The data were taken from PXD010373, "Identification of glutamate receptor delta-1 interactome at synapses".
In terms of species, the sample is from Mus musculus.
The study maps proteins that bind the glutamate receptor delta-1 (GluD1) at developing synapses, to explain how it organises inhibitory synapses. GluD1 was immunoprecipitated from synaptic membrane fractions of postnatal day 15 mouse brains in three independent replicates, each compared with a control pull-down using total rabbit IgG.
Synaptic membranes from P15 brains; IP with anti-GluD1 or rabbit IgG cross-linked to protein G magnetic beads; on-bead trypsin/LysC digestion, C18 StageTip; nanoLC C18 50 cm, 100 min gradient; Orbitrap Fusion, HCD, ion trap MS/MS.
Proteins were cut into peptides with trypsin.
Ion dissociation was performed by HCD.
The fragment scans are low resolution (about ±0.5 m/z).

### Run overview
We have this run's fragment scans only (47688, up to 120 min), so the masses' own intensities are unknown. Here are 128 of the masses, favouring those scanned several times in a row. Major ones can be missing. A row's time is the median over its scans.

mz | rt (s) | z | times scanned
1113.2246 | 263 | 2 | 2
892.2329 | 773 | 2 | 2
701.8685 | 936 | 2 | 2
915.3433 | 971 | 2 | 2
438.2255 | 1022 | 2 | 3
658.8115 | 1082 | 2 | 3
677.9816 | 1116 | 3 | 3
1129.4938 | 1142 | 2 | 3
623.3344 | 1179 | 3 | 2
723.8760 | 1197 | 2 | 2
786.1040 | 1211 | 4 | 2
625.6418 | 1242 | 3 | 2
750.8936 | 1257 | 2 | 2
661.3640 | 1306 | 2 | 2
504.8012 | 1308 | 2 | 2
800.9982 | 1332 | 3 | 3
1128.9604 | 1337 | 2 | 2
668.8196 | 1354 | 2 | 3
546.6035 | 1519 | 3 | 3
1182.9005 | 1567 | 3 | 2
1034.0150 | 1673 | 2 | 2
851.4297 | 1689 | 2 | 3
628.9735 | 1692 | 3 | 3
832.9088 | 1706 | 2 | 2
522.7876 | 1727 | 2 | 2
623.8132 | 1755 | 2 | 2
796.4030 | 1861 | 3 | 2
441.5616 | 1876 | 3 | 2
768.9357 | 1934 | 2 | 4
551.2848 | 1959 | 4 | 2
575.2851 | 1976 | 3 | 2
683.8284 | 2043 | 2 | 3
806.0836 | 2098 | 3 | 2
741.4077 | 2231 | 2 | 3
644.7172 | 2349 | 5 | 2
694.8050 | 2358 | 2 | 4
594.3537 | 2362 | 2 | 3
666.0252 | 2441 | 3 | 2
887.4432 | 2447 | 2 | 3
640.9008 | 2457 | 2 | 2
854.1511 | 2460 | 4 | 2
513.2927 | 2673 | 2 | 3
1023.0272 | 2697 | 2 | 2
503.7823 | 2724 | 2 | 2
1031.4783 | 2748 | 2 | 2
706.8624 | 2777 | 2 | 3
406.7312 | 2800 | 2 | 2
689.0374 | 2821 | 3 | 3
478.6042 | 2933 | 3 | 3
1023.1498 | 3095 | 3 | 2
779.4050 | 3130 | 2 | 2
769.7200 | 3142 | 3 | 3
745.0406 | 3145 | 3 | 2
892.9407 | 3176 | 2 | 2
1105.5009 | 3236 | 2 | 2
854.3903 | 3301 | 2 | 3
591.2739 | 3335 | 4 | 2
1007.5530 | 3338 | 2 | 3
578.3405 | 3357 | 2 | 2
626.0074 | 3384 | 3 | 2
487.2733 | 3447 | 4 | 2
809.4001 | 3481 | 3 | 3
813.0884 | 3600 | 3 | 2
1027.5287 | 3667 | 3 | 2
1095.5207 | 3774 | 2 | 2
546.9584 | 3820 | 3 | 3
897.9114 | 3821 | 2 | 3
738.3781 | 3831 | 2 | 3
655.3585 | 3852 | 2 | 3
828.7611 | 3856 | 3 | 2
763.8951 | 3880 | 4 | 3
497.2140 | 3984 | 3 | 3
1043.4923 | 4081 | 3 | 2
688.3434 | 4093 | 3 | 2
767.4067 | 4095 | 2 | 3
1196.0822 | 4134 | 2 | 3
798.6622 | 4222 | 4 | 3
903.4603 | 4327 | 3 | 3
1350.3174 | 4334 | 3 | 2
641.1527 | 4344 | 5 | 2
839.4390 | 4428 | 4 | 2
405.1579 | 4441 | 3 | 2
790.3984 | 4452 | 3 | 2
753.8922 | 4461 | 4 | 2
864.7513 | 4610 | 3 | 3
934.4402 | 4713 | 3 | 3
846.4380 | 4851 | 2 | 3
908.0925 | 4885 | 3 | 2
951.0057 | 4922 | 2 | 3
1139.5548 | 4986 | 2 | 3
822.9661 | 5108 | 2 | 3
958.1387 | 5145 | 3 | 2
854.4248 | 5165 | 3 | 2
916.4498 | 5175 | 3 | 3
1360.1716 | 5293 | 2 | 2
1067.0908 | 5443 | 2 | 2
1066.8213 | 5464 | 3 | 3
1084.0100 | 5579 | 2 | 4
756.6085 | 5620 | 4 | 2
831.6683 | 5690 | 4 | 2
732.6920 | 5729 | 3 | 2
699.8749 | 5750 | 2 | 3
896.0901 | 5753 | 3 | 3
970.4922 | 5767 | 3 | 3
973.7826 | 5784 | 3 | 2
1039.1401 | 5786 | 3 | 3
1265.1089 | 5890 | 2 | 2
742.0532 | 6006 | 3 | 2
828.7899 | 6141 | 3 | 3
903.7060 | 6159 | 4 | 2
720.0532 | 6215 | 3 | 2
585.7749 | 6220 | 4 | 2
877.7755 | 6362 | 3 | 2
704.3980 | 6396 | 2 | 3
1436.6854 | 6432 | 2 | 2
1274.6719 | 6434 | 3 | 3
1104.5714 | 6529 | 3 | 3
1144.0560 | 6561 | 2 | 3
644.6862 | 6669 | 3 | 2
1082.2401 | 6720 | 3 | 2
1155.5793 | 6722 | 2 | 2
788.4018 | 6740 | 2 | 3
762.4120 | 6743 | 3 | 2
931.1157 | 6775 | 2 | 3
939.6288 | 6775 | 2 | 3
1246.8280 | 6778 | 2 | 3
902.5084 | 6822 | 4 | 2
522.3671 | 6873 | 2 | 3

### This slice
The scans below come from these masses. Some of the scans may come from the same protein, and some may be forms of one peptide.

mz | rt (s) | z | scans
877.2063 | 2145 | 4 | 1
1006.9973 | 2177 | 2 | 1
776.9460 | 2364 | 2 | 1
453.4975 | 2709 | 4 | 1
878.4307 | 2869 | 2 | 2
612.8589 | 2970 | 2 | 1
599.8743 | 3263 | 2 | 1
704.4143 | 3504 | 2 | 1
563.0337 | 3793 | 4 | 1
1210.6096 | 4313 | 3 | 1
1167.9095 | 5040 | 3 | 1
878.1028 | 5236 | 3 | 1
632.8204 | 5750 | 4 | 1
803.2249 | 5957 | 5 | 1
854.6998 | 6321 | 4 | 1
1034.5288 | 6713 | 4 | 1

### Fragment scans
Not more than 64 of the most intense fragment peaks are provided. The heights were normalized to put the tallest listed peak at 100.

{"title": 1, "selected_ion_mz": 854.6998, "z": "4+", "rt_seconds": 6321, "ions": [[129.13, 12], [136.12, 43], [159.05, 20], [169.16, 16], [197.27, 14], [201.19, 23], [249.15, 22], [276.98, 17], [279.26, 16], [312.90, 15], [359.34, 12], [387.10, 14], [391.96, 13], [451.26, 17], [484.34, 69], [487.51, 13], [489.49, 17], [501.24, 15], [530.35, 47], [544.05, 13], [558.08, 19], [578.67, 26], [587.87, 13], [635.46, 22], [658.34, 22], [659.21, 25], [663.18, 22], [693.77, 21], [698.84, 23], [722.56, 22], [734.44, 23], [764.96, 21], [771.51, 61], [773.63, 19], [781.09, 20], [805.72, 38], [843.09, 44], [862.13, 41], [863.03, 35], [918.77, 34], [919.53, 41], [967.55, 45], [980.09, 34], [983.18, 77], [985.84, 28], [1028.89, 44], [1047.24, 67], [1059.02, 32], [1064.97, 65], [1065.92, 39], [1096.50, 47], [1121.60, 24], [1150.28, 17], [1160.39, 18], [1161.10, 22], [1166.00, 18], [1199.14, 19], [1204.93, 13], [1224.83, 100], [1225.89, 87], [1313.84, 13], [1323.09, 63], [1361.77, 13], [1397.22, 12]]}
Fragment matches: y4+ at 530.35 | y5+ +Q at 658.34 | y6+ +L at 771.51 | y8+ +PV at 967.55 | y8++ at 484.34 | y9+ +E at 1096.50 | y11++ +VE at 663.18 | y13++ +ER at 805.72 | y14++ +L at 862.13 | y15++ +L at 918.77 | y16++ +E at 983.18 | y17++ +Y at 1064.97 | y18++ +I at 1121.60 | y26+++ at 1047.24 | b2+ +FE at 276.98 | b10++ at 587.87 | b19++ at 1160.39 | b20++ +E at 1224.83 | b22++ +PV at 1323.09 | b22-H2O++ at 1313.84 | a2+ at 249.15 | Y immonium at 136.12
Candidate peptides:
1. FESVHPNIYSIYELLERVEEPVLQNQIR as its M+1 isotope (99%)
Source protein: Arf-GAP with GTPase, ANK repeat and PH domain-containing protein 1 (Agap1, Q8BXK8)

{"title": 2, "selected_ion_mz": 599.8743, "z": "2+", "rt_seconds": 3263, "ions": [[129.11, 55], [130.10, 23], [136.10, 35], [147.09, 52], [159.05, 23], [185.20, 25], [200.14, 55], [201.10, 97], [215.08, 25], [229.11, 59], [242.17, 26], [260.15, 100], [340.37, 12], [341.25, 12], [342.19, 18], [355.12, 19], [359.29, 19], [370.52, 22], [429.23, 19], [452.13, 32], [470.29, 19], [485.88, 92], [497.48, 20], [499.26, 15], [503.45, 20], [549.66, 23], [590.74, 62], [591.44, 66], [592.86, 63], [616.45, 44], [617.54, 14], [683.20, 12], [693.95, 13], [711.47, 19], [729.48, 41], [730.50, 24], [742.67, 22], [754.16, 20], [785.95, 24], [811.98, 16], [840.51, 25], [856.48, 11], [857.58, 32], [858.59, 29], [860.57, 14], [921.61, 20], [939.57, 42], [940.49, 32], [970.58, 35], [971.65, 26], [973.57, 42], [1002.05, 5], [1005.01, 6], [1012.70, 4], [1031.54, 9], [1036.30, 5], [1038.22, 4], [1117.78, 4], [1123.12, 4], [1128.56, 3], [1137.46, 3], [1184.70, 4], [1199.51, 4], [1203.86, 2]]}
Fragment matches: y1+ +K at 147.09 | y2+ +L at 260.15 | y4+ +KD at 503.45 | y5+ +L at 616.45 | y6+ +I at 729.48 | y7+ +Q at 857.58 | y7++ at 429.23 | y8+ +I at 970.58 | y8++ at 485.88 | b2+ +EV at 229.11 | b3+ +I at 342.19 | b4+ +Q at 470.29 | b8+ at 939.57 | y1-H2O+ at 129.11 | y2-H2O+ at 242.17 | y6-H2O+ at 711.47 | y7-NH3+ at 840.51 | b8-H2O+ at 921.61 | a2+ at 201.10 | precursor-H2O++ at 590.74 | y5+ iso1 at 617.54 | y6+ iso1 at 730.50 | b8+ iso1 at 940.49 | y8+ iso1 at 971.65
Candidate peptides:
1. EVIQILKDLK (99%)
Source protein: Sodium/calcium exchanger 2 (Slc8a2, Q8K596)

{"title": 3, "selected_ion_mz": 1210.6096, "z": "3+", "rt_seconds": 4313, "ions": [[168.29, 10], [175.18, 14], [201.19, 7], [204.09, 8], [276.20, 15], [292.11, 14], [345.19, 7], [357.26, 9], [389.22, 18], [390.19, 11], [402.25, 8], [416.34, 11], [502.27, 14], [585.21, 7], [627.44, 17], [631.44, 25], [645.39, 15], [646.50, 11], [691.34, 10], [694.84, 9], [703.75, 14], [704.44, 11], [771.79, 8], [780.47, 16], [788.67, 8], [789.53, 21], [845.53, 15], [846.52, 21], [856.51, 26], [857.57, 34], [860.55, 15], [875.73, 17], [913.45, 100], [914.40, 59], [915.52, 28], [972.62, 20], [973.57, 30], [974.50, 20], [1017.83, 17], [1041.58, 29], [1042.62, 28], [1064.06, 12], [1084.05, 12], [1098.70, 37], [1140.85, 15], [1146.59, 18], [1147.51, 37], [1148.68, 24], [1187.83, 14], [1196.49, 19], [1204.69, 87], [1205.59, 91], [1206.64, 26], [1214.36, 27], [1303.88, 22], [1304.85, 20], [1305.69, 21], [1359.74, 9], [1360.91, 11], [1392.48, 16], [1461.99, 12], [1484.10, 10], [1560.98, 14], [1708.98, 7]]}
Fragment matches: y1+ +R at 175.18 | y2+ +T at 276.20 | y3+ +L at 389.22 | y4+ +L at 502.27 | y5+ +E at 631.44 | y8+ +PGA at 856.51 | y9+ +G at 913.45 | y10+ +Q at 1041.58 | y12+ +VY at 1303.88 | y15+ +GSL at 1560.98 | b4+ at 416.34 | b6+ +TQ at 645.39 | b8+ +SN at 846.52 | b11+ +TSL at 1147.51 | b22++ at 1064.06 | b6-H2O+ at 627.44 | b23-H2O++ at 1098.70 | y11+ or b12+ at 1204.69 | y9+ iso1 at 914.40 | b11+ iso1 at 1148.68 | y12+ iso1 at 1304.85
Candidate peptides:
1. KSSLTQSNTSLGSDSTLSSTSGSLVYQGPGAELLTR (99%)
Source protein: Rab11 family-interacting protein 5 (Rab11fip5, Q6ZQ33)

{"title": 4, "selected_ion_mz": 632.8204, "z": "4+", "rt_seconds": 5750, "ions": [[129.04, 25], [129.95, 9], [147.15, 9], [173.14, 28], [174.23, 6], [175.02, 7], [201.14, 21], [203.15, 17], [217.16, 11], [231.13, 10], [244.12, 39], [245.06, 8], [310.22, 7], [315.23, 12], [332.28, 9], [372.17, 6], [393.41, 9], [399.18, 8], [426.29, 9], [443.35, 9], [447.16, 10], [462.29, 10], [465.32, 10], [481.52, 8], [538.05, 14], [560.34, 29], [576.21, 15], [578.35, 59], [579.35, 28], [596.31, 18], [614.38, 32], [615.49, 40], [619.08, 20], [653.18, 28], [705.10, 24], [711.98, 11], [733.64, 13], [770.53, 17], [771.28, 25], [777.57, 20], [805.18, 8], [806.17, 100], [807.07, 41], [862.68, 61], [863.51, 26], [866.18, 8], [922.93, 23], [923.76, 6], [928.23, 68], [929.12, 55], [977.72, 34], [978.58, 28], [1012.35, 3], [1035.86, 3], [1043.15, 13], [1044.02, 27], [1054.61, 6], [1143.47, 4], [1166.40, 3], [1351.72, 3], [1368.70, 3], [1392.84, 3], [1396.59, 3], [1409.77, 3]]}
Fragment matches: y1+ +K at 147.15 | y3+ +AP at 315.23 | y4+ +K at 443.35 | y8++ at 462.29 | y9+ +M at 1054.61 | y10++ +K[+226.0776] at 705.10 | y11++ +M at 770.53 | y12++ +A at 806.17 | y13++ +I at 862.68 | y14++ +M at 928.23 | y15++ +V at 977.72 | y16++ +M at 1043.15 | y17+++ +L at 733.64 | b2+ +AG at 129.04 | b8+ at 805.18 | y2+ or b3+ at 244.12 | y4-NH3+ or b5-H2O+ at 426.29
Candidate peptides:
1. AGDSLMVMIAMK[+226.0776]MEHTIKAPK (90%)
Source protein: Methylcrotonoyl-CoA carboxylase subunit alpha, mitochondrial (Mccc1, Q99MR8)

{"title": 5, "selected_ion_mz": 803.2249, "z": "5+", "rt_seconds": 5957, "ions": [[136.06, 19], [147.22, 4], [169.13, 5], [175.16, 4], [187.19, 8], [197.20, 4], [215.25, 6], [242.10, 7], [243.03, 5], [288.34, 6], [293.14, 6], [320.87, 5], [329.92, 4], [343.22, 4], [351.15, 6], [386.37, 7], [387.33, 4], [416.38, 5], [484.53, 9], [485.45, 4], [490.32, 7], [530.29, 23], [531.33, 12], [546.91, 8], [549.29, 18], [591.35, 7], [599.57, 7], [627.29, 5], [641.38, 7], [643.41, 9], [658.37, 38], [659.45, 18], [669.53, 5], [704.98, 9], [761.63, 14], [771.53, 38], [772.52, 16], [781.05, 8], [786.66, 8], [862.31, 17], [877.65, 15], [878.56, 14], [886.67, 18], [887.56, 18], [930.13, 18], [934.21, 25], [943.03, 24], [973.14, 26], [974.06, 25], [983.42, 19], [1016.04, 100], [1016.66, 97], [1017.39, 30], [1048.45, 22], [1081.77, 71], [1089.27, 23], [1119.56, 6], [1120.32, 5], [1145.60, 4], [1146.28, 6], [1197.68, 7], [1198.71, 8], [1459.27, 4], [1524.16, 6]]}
Fragment matches: y1+ +R at 175.16 | y2+ +I at 288.34 | y3+ +Q at 416.38 | y4+ +N at 530.29 | y5+ +Q at 658.37 | y5++ at 329.92 | y6+ +L at 771.53 | y6++ at 386.37 | y8++ +PV at 484.53 | y9++ +E at 549.29 | y14++ at 862.31 | y16++ +EL at 983.42 | b10+ at 1197.68 | b10++ at 599.57 | b12++ +PN at 704.98 | b13++ +I at 761.63 | b15++ +YS at 886.67 | b16++ +I at 943.03 | b18++ +YE at 1089.27 | b19++ +L at 1145.60 | b23+++ at 930.13 | b24+++ +E at 973.14 | b26+++ +EP at 1048.45 | y5-NH3+ at 641.38 | b15-H2O++ at 877.65 | b16-H2O++ at 934.21 | Y immonium at 136.06 | y5+ iso1 at 659.45 | y6+ iso1 at 772.52
Candidate peptides:
1. AEIQRFESVHPNIYSIYELLERVEEPVLQNQIR (99%)
Source protein: Arf-GAP with GTPase, ANK repeat and PH domain-containing protein 1 (Agap1, Q8BXK8)

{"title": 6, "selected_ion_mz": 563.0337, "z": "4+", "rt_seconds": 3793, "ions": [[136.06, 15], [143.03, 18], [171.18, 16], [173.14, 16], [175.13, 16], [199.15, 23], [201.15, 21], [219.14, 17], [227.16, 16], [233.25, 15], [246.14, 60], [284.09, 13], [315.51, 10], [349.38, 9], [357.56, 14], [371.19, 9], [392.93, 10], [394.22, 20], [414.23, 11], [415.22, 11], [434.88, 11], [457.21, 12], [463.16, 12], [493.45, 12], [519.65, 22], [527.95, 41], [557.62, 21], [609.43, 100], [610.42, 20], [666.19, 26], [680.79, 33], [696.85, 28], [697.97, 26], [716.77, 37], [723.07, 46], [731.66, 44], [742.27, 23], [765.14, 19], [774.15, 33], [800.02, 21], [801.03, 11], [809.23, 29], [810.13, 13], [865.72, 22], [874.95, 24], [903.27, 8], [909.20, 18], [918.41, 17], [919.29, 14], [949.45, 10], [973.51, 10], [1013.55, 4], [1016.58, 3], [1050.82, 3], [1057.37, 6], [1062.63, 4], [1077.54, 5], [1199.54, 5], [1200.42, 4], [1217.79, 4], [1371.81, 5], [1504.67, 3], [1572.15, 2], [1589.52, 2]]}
Fragment matches: y1+ +R at 175.13 | y2+ +A at 246.14 | y6+ at 731.66 | y7++ +H at 434.88 | y8++ +G at 463.16 | y9++ +E at 527.95 | y10+ +Y at 1217.79 | y10++ at 609.43 | y11++ +L at 666.19 | y12++ +N at 723.07 | y14++ +AT at 809.23 | y16++ +SM at 918.41 | b2+ +IG at 171.18 | b3+ +L at 284.09 | b4+ +M at 415.22 | y10-H2O+ at 1199.54 | y14-H2O++ at 800.02 | a2+ at 143.03 | Y immonium at 136.06 | y10-H2O+ iso1 at 1200.42
Candidate peptides:
1. IGLMSMATNLYEGHIEKDAR (99%)
Source protein: Microtubule-associated serine/threonine-protein kinase 3 (Mast3, Q3U214)

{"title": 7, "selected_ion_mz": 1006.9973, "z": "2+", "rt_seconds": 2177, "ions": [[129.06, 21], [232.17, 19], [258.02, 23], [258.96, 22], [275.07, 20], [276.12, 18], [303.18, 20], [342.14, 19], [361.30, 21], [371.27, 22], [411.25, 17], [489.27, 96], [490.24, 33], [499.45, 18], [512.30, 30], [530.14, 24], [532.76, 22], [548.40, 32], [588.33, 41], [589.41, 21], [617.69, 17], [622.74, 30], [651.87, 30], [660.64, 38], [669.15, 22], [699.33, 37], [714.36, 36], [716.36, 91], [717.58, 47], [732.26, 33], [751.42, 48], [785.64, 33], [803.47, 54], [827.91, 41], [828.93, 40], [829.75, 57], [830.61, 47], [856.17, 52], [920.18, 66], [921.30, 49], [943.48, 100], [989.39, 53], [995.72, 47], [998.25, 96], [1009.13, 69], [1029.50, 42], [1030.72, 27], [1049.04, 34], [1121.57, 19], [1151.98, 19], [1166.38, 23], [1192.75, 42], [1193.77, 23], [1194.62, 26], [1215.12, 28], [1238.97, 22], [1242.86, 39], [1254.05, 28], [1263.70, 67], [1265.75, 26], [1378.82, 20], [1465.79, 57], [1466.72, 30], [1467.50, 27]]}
Fragment matches: y2+ +EK at 276.12 | y4+ +GR at 489.27 | y5+ +V at 588.33 | y6+ +Q at 716.36 | y9+ +TVI at 1029.50 | y10+ +Y at 1192.75 | y11+ +A at 1263.70 | y12+ +D at 1378.82 | y13+ +S at 1465.79 | y15++ +ST at 827.91 | y16++ +G at 856.17 | y18++ +GA at 920.18 | b3+ +SSG at 232.17 | b4+ +A at 303.18 | y1-H2O+ at 129.06 | b5-H2O+ at 342.14 | b7-H2O+ at 530.14 | b9-H2O+ at 732.26 | a4+ at 275.07 | precursor-H2O++ at 998.25 | y4+ iso1 at 490.24 | y5+ iso1 at 589.41 | y10+ iso1 at 1193.77 | y13+ iso1 at 1466.72
Candidate peptides:
1. SSGAGSTSDAYTVIQVGREK (99%)
Source protein: Rab11 family-interacting protein 5 (Rab11fip5, Q6ZQ33)

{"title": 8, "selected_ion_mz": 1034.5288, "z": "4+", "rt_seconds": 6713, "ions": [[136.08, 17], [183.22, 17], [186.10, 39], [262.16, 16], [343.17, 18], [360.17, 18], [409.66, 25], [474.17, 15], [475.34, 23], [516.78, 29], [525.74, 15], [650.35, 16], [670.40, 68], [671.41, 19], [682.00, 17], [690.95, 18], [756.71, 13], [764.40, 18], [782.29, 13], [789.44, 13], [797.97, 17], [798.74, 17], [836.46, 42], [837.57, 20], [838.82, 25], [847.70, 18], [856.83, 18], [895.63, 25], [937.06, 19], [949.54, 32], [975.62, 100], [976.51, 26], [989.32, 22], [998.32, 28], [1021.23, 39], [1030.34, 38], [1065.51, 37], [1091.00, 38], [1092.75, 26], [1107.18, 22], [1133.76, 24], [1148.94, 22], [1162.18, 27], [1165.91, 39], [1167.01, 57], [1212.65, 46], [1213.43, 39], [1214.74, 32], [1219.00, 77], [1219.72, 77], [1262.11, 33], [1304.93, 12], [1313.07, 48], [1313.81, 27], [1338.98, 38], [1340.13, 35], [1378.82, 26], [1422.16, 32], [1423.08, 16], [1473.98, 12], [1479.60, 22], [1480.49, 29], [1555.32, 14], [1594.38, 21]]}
Fragment matches: y2+ +SR at 262.16 | y4+ +LV at 474.17 | y6+ +PV at 670.40 | y19++ at 1091.00 | y21++ +ED at 1212.65 | y22++ +V at 1262.11 | y23++ +T at 1313.07 | y25++ +SM at 1422.16 | b3+ +RGE at 343.17 | b6+ +PPL at 650.35 | b8+ +SV at 836.46 | b9+ +L at 949.54 | b9++ at 475.34 | b10++ +T at 525.74 | b13++ +QDS at 690.95 | b14++ +M at 756.71 | b20++ at 1092.75 | b30+++ at 1107.18 | a2+ at 186.10 | y26++ or y13-NH3+ at 1479.60 | precursor-H2O++++ at 1030.34 | Y immonium at 136.08 | y6+ iso1 at 671.41 | b8+ iso1 at 837.57
Candidate peptides:
1. RGEPPLSVLTQDSMTVEDVETLIKETDYNGFPVLVSR (99%)
Source protein: H(+)/Cl(-) exchange transporter 4 (Clcn4, Q61418)

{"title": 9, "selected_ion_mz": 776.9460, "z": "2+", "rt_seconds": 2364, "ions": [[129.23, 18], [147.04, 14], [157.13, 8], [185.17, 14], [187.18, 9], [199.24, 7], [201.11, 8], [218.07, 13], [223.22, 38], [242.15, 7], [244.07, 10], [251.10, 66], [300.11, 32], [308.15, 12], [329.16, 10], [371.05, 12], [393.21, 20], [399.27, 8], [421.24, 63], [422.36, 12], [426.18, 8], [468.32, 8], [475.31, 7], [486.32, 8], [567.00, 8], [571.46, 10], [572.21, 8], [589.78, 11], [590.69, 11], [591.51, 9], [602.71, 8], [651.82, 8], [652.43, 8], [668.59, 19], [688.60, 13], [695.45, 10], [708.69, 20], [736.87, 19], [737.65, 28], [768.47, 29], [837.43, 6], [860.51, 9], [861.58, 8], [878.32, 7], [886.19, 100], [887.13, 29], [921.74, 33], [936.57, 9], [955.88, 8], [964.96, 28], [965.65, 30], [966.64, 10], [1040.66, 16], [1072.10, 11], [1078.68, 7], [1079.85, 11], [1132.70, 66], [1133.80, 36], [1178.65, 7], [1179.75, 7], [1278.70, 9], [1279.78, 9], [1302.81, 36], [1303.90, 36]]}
Fragment matches: y1+ +K at 147.04 | y2+ +A at 218.07 | y4+ +KE at 475.31 | y8+ at 936.57 | y10+ +PV at 1132.70 | y10++ at 567.00 | y12+ +GL at 1302.81 | y12++ at 651.82 | y13++ +L at 708.69 | b2+ +HL at 251.10 | b3+ +G at 308.15 | b4+ +L at 421.24 | b8+ at 878.32 | b10+ +TV at 1078.68 | b12++ +KE at 668.59 | y2-NH3+ at 201.11 | y3-H2O+ at 329.16 | b8-H2O+ at 860.51 | a2+ at 223.22 | a4+ at 393.21 | a11+ at 1178.65 | b4+ iso1 at 422.36 | y10+ iso1 at 1133.80 | y12+ iso1 at 1303.90
Candidate peptides:
1. HLGLPVFNTVKEAK (99%)
Source protein: Succinate--CoA ligase [ADP/GDP-forming] subunit alpha, mitochondrial (Suclg1, Q9WUM5)

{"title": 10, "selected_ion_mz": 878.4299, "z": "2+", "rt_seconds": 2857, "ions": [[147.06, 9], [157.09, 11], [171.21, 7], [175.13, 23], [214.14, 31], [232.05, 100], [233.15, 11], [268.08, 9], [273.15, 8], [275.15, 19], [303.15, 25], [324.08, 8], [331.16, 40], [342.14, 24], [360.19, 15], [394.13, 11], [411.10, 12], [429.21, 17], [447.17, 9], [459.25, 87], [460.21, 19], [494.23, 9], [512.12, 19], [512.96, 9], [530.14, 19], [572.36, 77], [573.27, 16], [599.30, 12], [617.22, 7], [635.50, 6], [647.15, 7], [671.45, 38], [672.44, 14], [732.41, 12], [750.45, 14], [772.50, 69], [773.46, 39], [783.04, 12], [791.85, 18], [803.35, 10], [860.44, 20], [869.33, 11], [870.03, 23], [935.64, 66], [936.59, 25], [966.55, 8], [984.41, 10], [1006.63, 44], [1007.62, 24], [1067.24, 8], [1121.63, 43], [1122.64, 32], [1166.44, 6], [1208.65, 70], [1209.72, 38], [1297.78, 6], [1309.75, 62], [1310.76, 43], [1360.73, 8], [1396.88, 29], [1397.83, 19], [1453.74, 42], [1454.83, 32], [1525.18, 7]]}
Against scan 7, the neutral mass is about 257.13 Da lighter. Shared peaks include scan 7's b4+. Shifted by that mass: that scan's y5+ to 331.16 (y3+ here), y6+ to 459.25 (y4+ here), y9+ to 772.50 (y7+ here), y10+ to 935.64 (y8+ here), y11+ to 1006.63 (y9+ here).
Fragment matches: y3+ +VGR at 331.16 | y4+ +Q at 459.25 | y5+ +I at 572.36 | y6+ +V at 671.45 | y7+ +T at 772.50 | y8+ +Y at 935.64 | y9+ +A at 1006.63 | y10+ +D at 1121.63 | y11+ +S at 1208.65 | y12+ +T at 1309.75 | y13+ +S at 1396.88 | y14+ +G at 1453.74 | b4+ at 303.15 | b5+ +G at 360.19 | b6+ +S at 447.17 | b9+ +TSD at 750.45 | b11+ +AY at 984.41 | b14+ +TVI at 1297.78 | b5-H2O+ at 342.14 | b6-H2O+ at 429.21 | b7-H2O+ at 530.14 | b8-H2O+ at 617.22 | b10-H2O+ at 803.35 | b13-H2O+ at 1166.44 | a2+ at 147.06 | a4+ at 275.15 | b2-H2O+ or y1-H2O+ at 157.09 | b2+ or y1+ at 175.13 | b3-H2O+ or y2-H2O+ at 214.14 | b3+ or y2+ at 232.05 | precursor-H2O++ at 869.33 | y4+ iso1 at 460.21 | y5+ iso1 at 573.27 | y6+ iso1 at 672.44 | y7+ iso1 at 773.46 | y8+ iso1 at 936.59 | y9+ iso1 at 1007.62 | y10+ iso1 at 1122.64 | y11+ iso1 at 1209.72 | y12+ iso1 at 1310.76 | y13+ iso1 at 1397.83 | y14+ iso1 at 1454.83
Candidate peptides:
1. SSGAGSTSDAYTVIQVGR (99%)
Source protein: Rab11 family-interacting protein 5 (Rab11fip5, Q6ZQ33)

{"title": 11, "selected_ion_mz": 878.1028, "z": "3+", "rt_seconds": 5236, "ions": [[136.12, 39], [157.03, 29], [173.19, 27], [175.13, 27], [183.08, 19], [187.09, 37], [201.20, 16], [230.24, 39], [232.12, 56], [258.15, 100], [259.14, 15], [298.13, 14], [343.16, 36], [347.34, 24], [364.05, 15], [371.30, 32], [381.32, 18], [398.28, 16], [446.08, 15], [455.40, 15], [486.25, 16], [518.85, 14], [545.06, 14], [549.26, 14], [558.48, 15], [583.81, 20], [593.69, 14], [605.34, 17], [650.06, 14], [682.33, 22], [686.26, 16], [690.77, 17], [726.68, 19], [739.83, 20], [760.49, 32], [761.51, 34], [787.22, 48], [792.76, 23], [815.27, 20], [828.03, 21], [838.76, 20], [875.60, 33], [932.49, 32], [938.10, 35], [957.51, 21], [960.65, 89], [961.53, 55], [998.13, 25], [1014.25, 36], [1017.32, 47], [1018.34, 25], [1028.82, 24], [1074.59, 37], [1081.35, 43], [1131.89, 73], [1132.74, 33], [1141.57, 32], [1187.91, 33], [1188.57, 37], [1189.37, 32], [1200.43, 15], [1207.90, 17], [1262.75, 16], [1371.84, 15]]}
Fragment matches: y1+ +R at 175.13 | y2+ +G at 232.12 | y3+ +D at 347.34 | y4+ +V at 446.08 | y12+ at 1371.84 | y12++ at 686.26 | y15++ +SQY at 875.60 | y17++ +GL at 960.65 | y18++ +I at 1017.32 | y19++ +D at 1074.59 | y20++ +N at 1131.89 | y21++ +L at 1188.57 | y21+++ at 792.76 | b2+ +AW at 258.15 | b3+ +L at 371.30 | y1-H2O+ at 157.03 | a2+ at 230.24 | a3+ at 343.16 | Y immonium at 136.12
Candidate peptides:
1. AWLNDIGLSQYSQAFQNHLVDGR (99%)
Source protein: Kazrin (Kazn, Q69ZS8)

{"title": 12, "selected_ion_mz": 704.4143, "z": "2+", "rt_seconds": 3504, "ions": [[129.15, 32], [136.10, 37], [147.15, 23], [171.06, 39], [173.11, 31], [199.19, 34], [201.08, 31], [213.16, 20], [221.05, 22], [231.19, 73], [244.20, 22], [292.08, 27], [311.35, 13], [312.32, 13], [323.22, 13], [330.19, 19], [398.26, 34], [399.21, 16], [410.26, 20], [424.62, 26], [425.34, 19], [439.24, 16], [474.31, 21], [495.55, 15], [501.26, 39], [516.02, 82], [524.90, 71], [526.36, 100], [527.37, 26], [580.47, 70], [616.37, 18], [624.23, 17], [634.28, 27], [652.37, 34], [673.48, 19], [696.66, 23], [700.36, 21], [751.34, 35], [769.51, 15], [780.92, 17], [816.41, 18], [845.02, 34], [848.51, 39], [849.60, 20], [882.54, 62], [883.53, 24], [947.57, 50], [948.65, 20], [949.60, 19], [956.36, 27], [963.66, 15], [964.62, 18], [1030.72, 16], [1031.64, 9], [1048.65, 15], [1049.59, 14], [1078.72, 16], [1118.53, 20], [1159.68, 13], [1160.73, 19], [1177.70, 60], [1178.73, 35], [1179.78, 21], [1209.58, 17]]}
Fragment matches: y2+ +VL at 231.19 | y8+ at 882.54 | b4+ at 398.26 | b5+ +Q at 526.36 | b8+ +PPQ at 848.51 | b9+ +V at 947.57 | b9++ at 474.31 | b10+ +T at 1048.65 | b10++ at 524.90 | b11+ +E at 1177.70 | y2-H2O+ at 213.16 | b11-H2O+ at 1159.68 | b11-NH3+ at 1160.73 | b5+ iso1 at 527.37 | b8+ iso1 at 849.60 | y8+ iso1 at 883.53 | b9+ iso1 at 948.65 | b11+ iso1 at 1178.73
Candidate peptides:
1. KAVVQPPQVTEVL (99%)
Source protein: MAP7 domain-containing protein 1 (Map7d1, A2AJI0)

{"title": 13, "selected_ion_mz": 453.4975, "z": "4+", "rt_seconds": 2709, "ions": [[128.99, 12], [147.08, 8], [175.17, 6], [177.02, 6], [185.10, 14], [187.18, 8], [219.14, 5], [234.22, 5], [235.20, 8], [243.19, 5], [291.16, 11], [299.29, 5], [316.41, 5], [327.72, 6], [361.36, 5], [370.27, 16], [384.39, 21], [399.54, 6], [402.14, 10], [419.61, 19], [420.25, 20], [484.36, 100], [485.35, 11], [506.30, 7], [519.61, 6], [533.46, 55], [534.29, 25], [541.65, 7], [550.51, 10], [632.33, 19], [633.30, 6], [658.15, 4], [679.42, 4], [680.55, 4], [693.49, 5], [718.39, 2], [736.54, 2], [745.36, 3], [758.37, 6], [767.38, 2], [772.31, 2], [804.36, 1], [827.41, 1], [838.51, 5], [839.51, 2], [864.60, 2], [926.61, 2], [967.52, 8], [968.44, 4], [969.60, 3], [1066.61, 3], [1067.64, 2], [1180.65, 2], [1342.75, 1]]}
Fragment matches: y1+ +K at 147.08 | y2+ +S at 234.22 | y3+ +G at 291.16 | y4+ +E at 420.25 | y5+ +L at 533.46 | y6+ +V at 632.33 | y7+ +L at 745.36 | b5++ at 299.29 | b6++ +G at 327.72 | b7+ +L at 767.38 | b7++ at 384.39 | b8+ +A at 838.51 | b8++ at 419.61 | b9+ +E at 967.52 | b9++ at 484.36 | b10+ +V at 1066.61 | y4-H2O+ at 402.14 | y5+ iso1 at 534.29 | y6+ iso1 at 633.30 | b8+ iso1 at 839.51 | b9+ iso1 at 968.44 | b10+ iso1 at 1067.64
Candidate peptides:
1. SRTHDGLAEVLVLEGSK (99%)
Source protein: APC membrane recruitment protein 2 (Amer2, Q8CCJ4)

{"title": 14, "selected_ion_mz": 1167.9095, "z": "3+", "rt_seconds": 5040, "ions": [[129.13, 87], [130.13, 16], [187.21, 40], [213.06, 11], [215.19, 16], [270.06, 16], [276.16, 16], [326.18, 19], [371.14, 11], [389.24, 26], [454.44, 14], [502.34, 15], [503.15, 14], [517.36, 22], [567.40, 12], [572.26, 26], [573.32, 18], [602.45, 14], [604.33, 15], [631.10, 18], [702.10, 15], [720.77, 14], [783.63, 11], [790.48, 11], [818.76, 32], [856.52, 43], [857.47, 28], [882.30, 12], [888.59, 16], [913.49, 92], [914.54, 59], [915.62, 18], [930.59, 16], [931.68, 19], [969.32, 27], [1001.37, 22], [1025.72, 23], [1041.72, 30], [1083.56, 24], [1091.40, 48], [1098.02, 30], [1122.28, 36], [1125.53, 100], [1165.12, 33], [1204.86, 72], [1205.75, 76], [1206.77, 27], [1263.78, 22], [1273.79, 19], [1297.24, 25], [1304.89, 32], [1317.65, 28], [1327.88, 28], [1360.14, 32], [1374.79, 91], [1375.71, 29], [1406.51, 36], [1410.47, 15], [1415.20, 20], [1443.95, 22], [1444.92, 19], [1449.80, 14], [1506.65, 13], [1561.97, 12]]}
Against scan 3, the neutral mass is about 128.10 Da lighter. Recurring here: that scan's y2+, y4+, y8+, y9+ and y10+. Moved by the same mass: that scan's b6+ to 517.36 (b5+ here).
Fragment matches: y2+ +TR at 276.16 | y4+ +LL at 502.34 | y8+ at 856.52 | y9+ +G at 913.49 | y10+ +Q at 1041.72 | y29++ at 1449.80 | b5+ at 517.36 | b6+ +S at 604.33 | b16++ at 790.48 | y3+ or b4+ at 389.24 | y11+ or y24-H2O++ at 1204.86 | y8+ iso1 at 857.47 | y9+ iso1 at 914.54
Candidate peptides:
1. SSLTQSNTSLGSDSTLSSTSGSLVYQGPGAELLTR (90%)
Source protein: Rab11 family-interacting protein 5 (Rab11fip5, Q6ZQ33)

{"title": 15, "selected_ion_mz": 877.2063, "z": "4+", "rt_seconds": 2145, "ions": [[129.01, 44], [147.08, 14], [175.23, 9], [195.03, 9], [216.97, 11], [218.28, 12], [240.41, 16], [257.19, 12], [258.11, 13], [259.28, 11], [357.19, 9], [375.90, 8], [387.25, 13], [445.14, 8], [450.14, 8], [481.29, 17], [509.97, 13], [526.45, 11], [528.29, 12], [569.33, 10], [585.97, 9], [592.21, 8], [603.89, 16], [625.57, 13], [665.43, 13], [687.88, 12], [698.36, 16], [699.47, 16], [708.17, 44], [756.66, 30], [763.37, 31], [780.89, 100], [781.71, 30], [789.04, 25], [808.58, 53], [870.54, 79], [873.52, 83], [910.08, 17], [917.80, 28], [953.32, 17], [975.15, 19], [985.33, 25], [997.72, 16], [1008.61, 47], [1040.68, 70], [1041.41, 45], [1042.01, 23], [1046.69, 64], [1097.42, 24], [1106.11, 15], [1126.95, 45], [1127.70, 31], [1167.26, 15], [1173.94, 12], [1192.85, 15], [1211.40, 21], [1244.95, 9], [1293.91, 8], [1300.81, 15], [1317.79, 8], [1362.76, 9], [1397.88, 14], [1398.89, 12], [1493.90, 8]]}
Fragment matches: y1+ +K at 147.08 | y2+ +A at 218.28 | y15+ at 1317.79 | y16++ +P at 708.17 | y28+++ at 870.54 | y29++ +D at 1362.76 | y33+++ at 1008.61 | y34+++ +P at 1040.68 | y36+++ +EE at 1126.95 | b2+ +KE at 258.11 | b16++ at 808.58 | b21++ at 1046.69 | b21+++ at 698.36 | b24++ +PSG at 1167.26 | b27++ +PGL at 1300.81 | b30+++ +GSL at 953.32 | y1-H2O+ at 129.01 | b3+ or y4-NH3+ at 387.25
Candidate peptides:
1. KEEPPGGSDHSGARPIPGPPKPSGPGLGSLASSSVAK (90%)
Source protein: APC membrane recruitment protein 2 (Amer2, Q8CCJ4)

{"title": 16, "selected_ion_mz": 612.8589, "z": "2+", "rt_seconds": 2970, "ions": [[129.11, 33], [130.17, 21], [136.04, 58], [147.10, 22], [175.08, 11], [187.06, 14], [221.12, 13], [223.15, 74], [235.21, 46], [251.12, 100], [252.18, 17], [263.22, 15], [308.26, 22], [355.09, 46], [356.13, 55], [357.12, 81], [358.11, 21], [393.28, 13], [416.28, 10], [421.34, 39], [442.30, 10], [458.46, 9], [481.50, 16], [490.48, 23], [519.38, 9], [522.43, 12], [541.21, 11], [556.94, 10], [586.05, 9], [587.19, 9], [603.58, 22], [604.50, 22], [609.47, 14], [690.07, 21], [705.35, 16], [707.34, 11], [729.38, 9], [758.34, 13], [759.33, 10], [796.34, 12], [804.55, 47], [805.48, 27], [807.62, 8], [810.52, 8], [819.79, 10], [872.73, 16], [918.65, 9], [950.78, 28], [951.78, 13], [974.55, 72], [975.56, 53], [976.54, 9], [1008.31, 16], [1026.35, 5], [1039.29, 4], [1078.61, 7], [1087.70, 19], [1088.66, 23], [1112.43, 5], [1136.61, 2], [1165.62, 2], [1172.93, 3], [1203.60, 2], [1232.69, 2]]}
Against scan 9, this peptide measures about 328.17 Da lighter. The peaks in common include that scan's b2+, b3+, b4+, b10+ and y1+. Shifted by that mass: scan 9's y10+ to 804.55 (y7+ here), y12+ to 974.55 (y9+ here).
Fragment matches: y1+ +K at 147.10 | y6+ at 707.34 | y7+ +P at 804.55 | y9+ +GL at 974.55 | y10+ +L at 1087.70 | b2+ +HL at 251.12 | b3+ +G at 308.26 | b4+ +L at 421.34 | b10+ at 1078.61 | y1-H2O+ at 129.11 | a2+ at 223.15 | a4+ at 393.28 | y7+ iso1 at 805.48 | y9+ iso1 at 975.56
Candidate peptides:
1. HLGLPVFNTVK (99%)
Source protein: Succinate--CoA ligase [ADP/GDP-forming] subunit alpha, mitochondrial (Suclg1, Q9WUM5)

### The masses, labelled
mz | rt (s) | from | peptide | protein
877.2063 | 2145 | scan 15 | KEEPPGGSDHSGARPIPGPPKPSGPGLGSLASSSVAK | Amer2
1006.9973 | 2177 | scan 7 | SSGAGSTSDAYTVIQVGREK | Rab11fip5
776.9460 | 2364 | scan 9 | HLGLPVFNTVKEAK | Suclg1
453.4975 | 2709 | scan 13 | SRTHDGLAEVLVLEGSK | Amer2
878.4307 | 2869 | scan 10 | SSGAGSTSDAYTVIQVGR | Rab11fip5
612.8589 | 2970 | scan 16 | HLGLPVFNTVK | Suclg1
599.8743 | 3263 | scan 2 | EVIQILKDLK | Slc8a2
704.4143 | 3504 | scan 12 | KAVVQPPQVTEVL | Map7d1
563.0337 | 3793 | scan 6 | IGLMSMATNLYEGHIEKDAR | Mast3
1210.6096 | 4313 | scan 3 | KSSLTQSNTSLGSDSTLSSTSGSLVYQGPGAELLTR | Rab11fip5
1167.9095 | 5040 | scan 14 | SSLTQSNTSLGSDSTLSSTSGSLVYQGPGAELLTR | Rab11fip5
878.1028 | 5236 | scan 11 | AWLNDIGLSQYSQAFQNHLVDGR | Kazn
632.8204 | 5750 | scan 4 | AGDSLMVMIAMK[+226.0776]MEHTIKAPK | Mccc1
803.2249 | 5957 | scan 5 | AEIQRFESVHPNIYSIYELLERVEEPVLQNQIR | Agap1
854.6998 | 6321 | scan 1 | FESVHPNIYSIYELLERVEEPVLQNQIR as its M+1 isotope | Agap1
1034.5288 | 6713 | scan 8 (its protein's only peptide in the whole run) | RGEPPLSVLTQDSMTVEDVETLIKETDYNGFPVLVSR | Clcn4 (rests on one peptide)

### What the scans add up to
- Scans 1 and 5: 2 peptides of Arf-GAP with GTPase, ANK repeat and PH domain-containing protein 1 (Agap1, Q8BXK8). These scans cover residues 15-47 of its 857 residues.
- Scans 3, 7, 10 and 14: 4 peptides of Rab11 family-interacting protein 5 (Rab11fip5, Q6ZQ33). These scans cover residues 70-89 and 277-312 of its 1353 residues.
- Scans 9 and 16: 2 peptides of Succinate--CoA ligase [ADP/GDP-forming] subunit alpha, mitochondrial (Suclg1, Q9WUM5). These scans cover residues 95-108 of its 346 residues.
- Scans 13 and 15: 2 peptides of APC membrane recruitment protein 2 (Amer2, Q8CCJ4). These scans cover residues 98-151 of its 672 residues.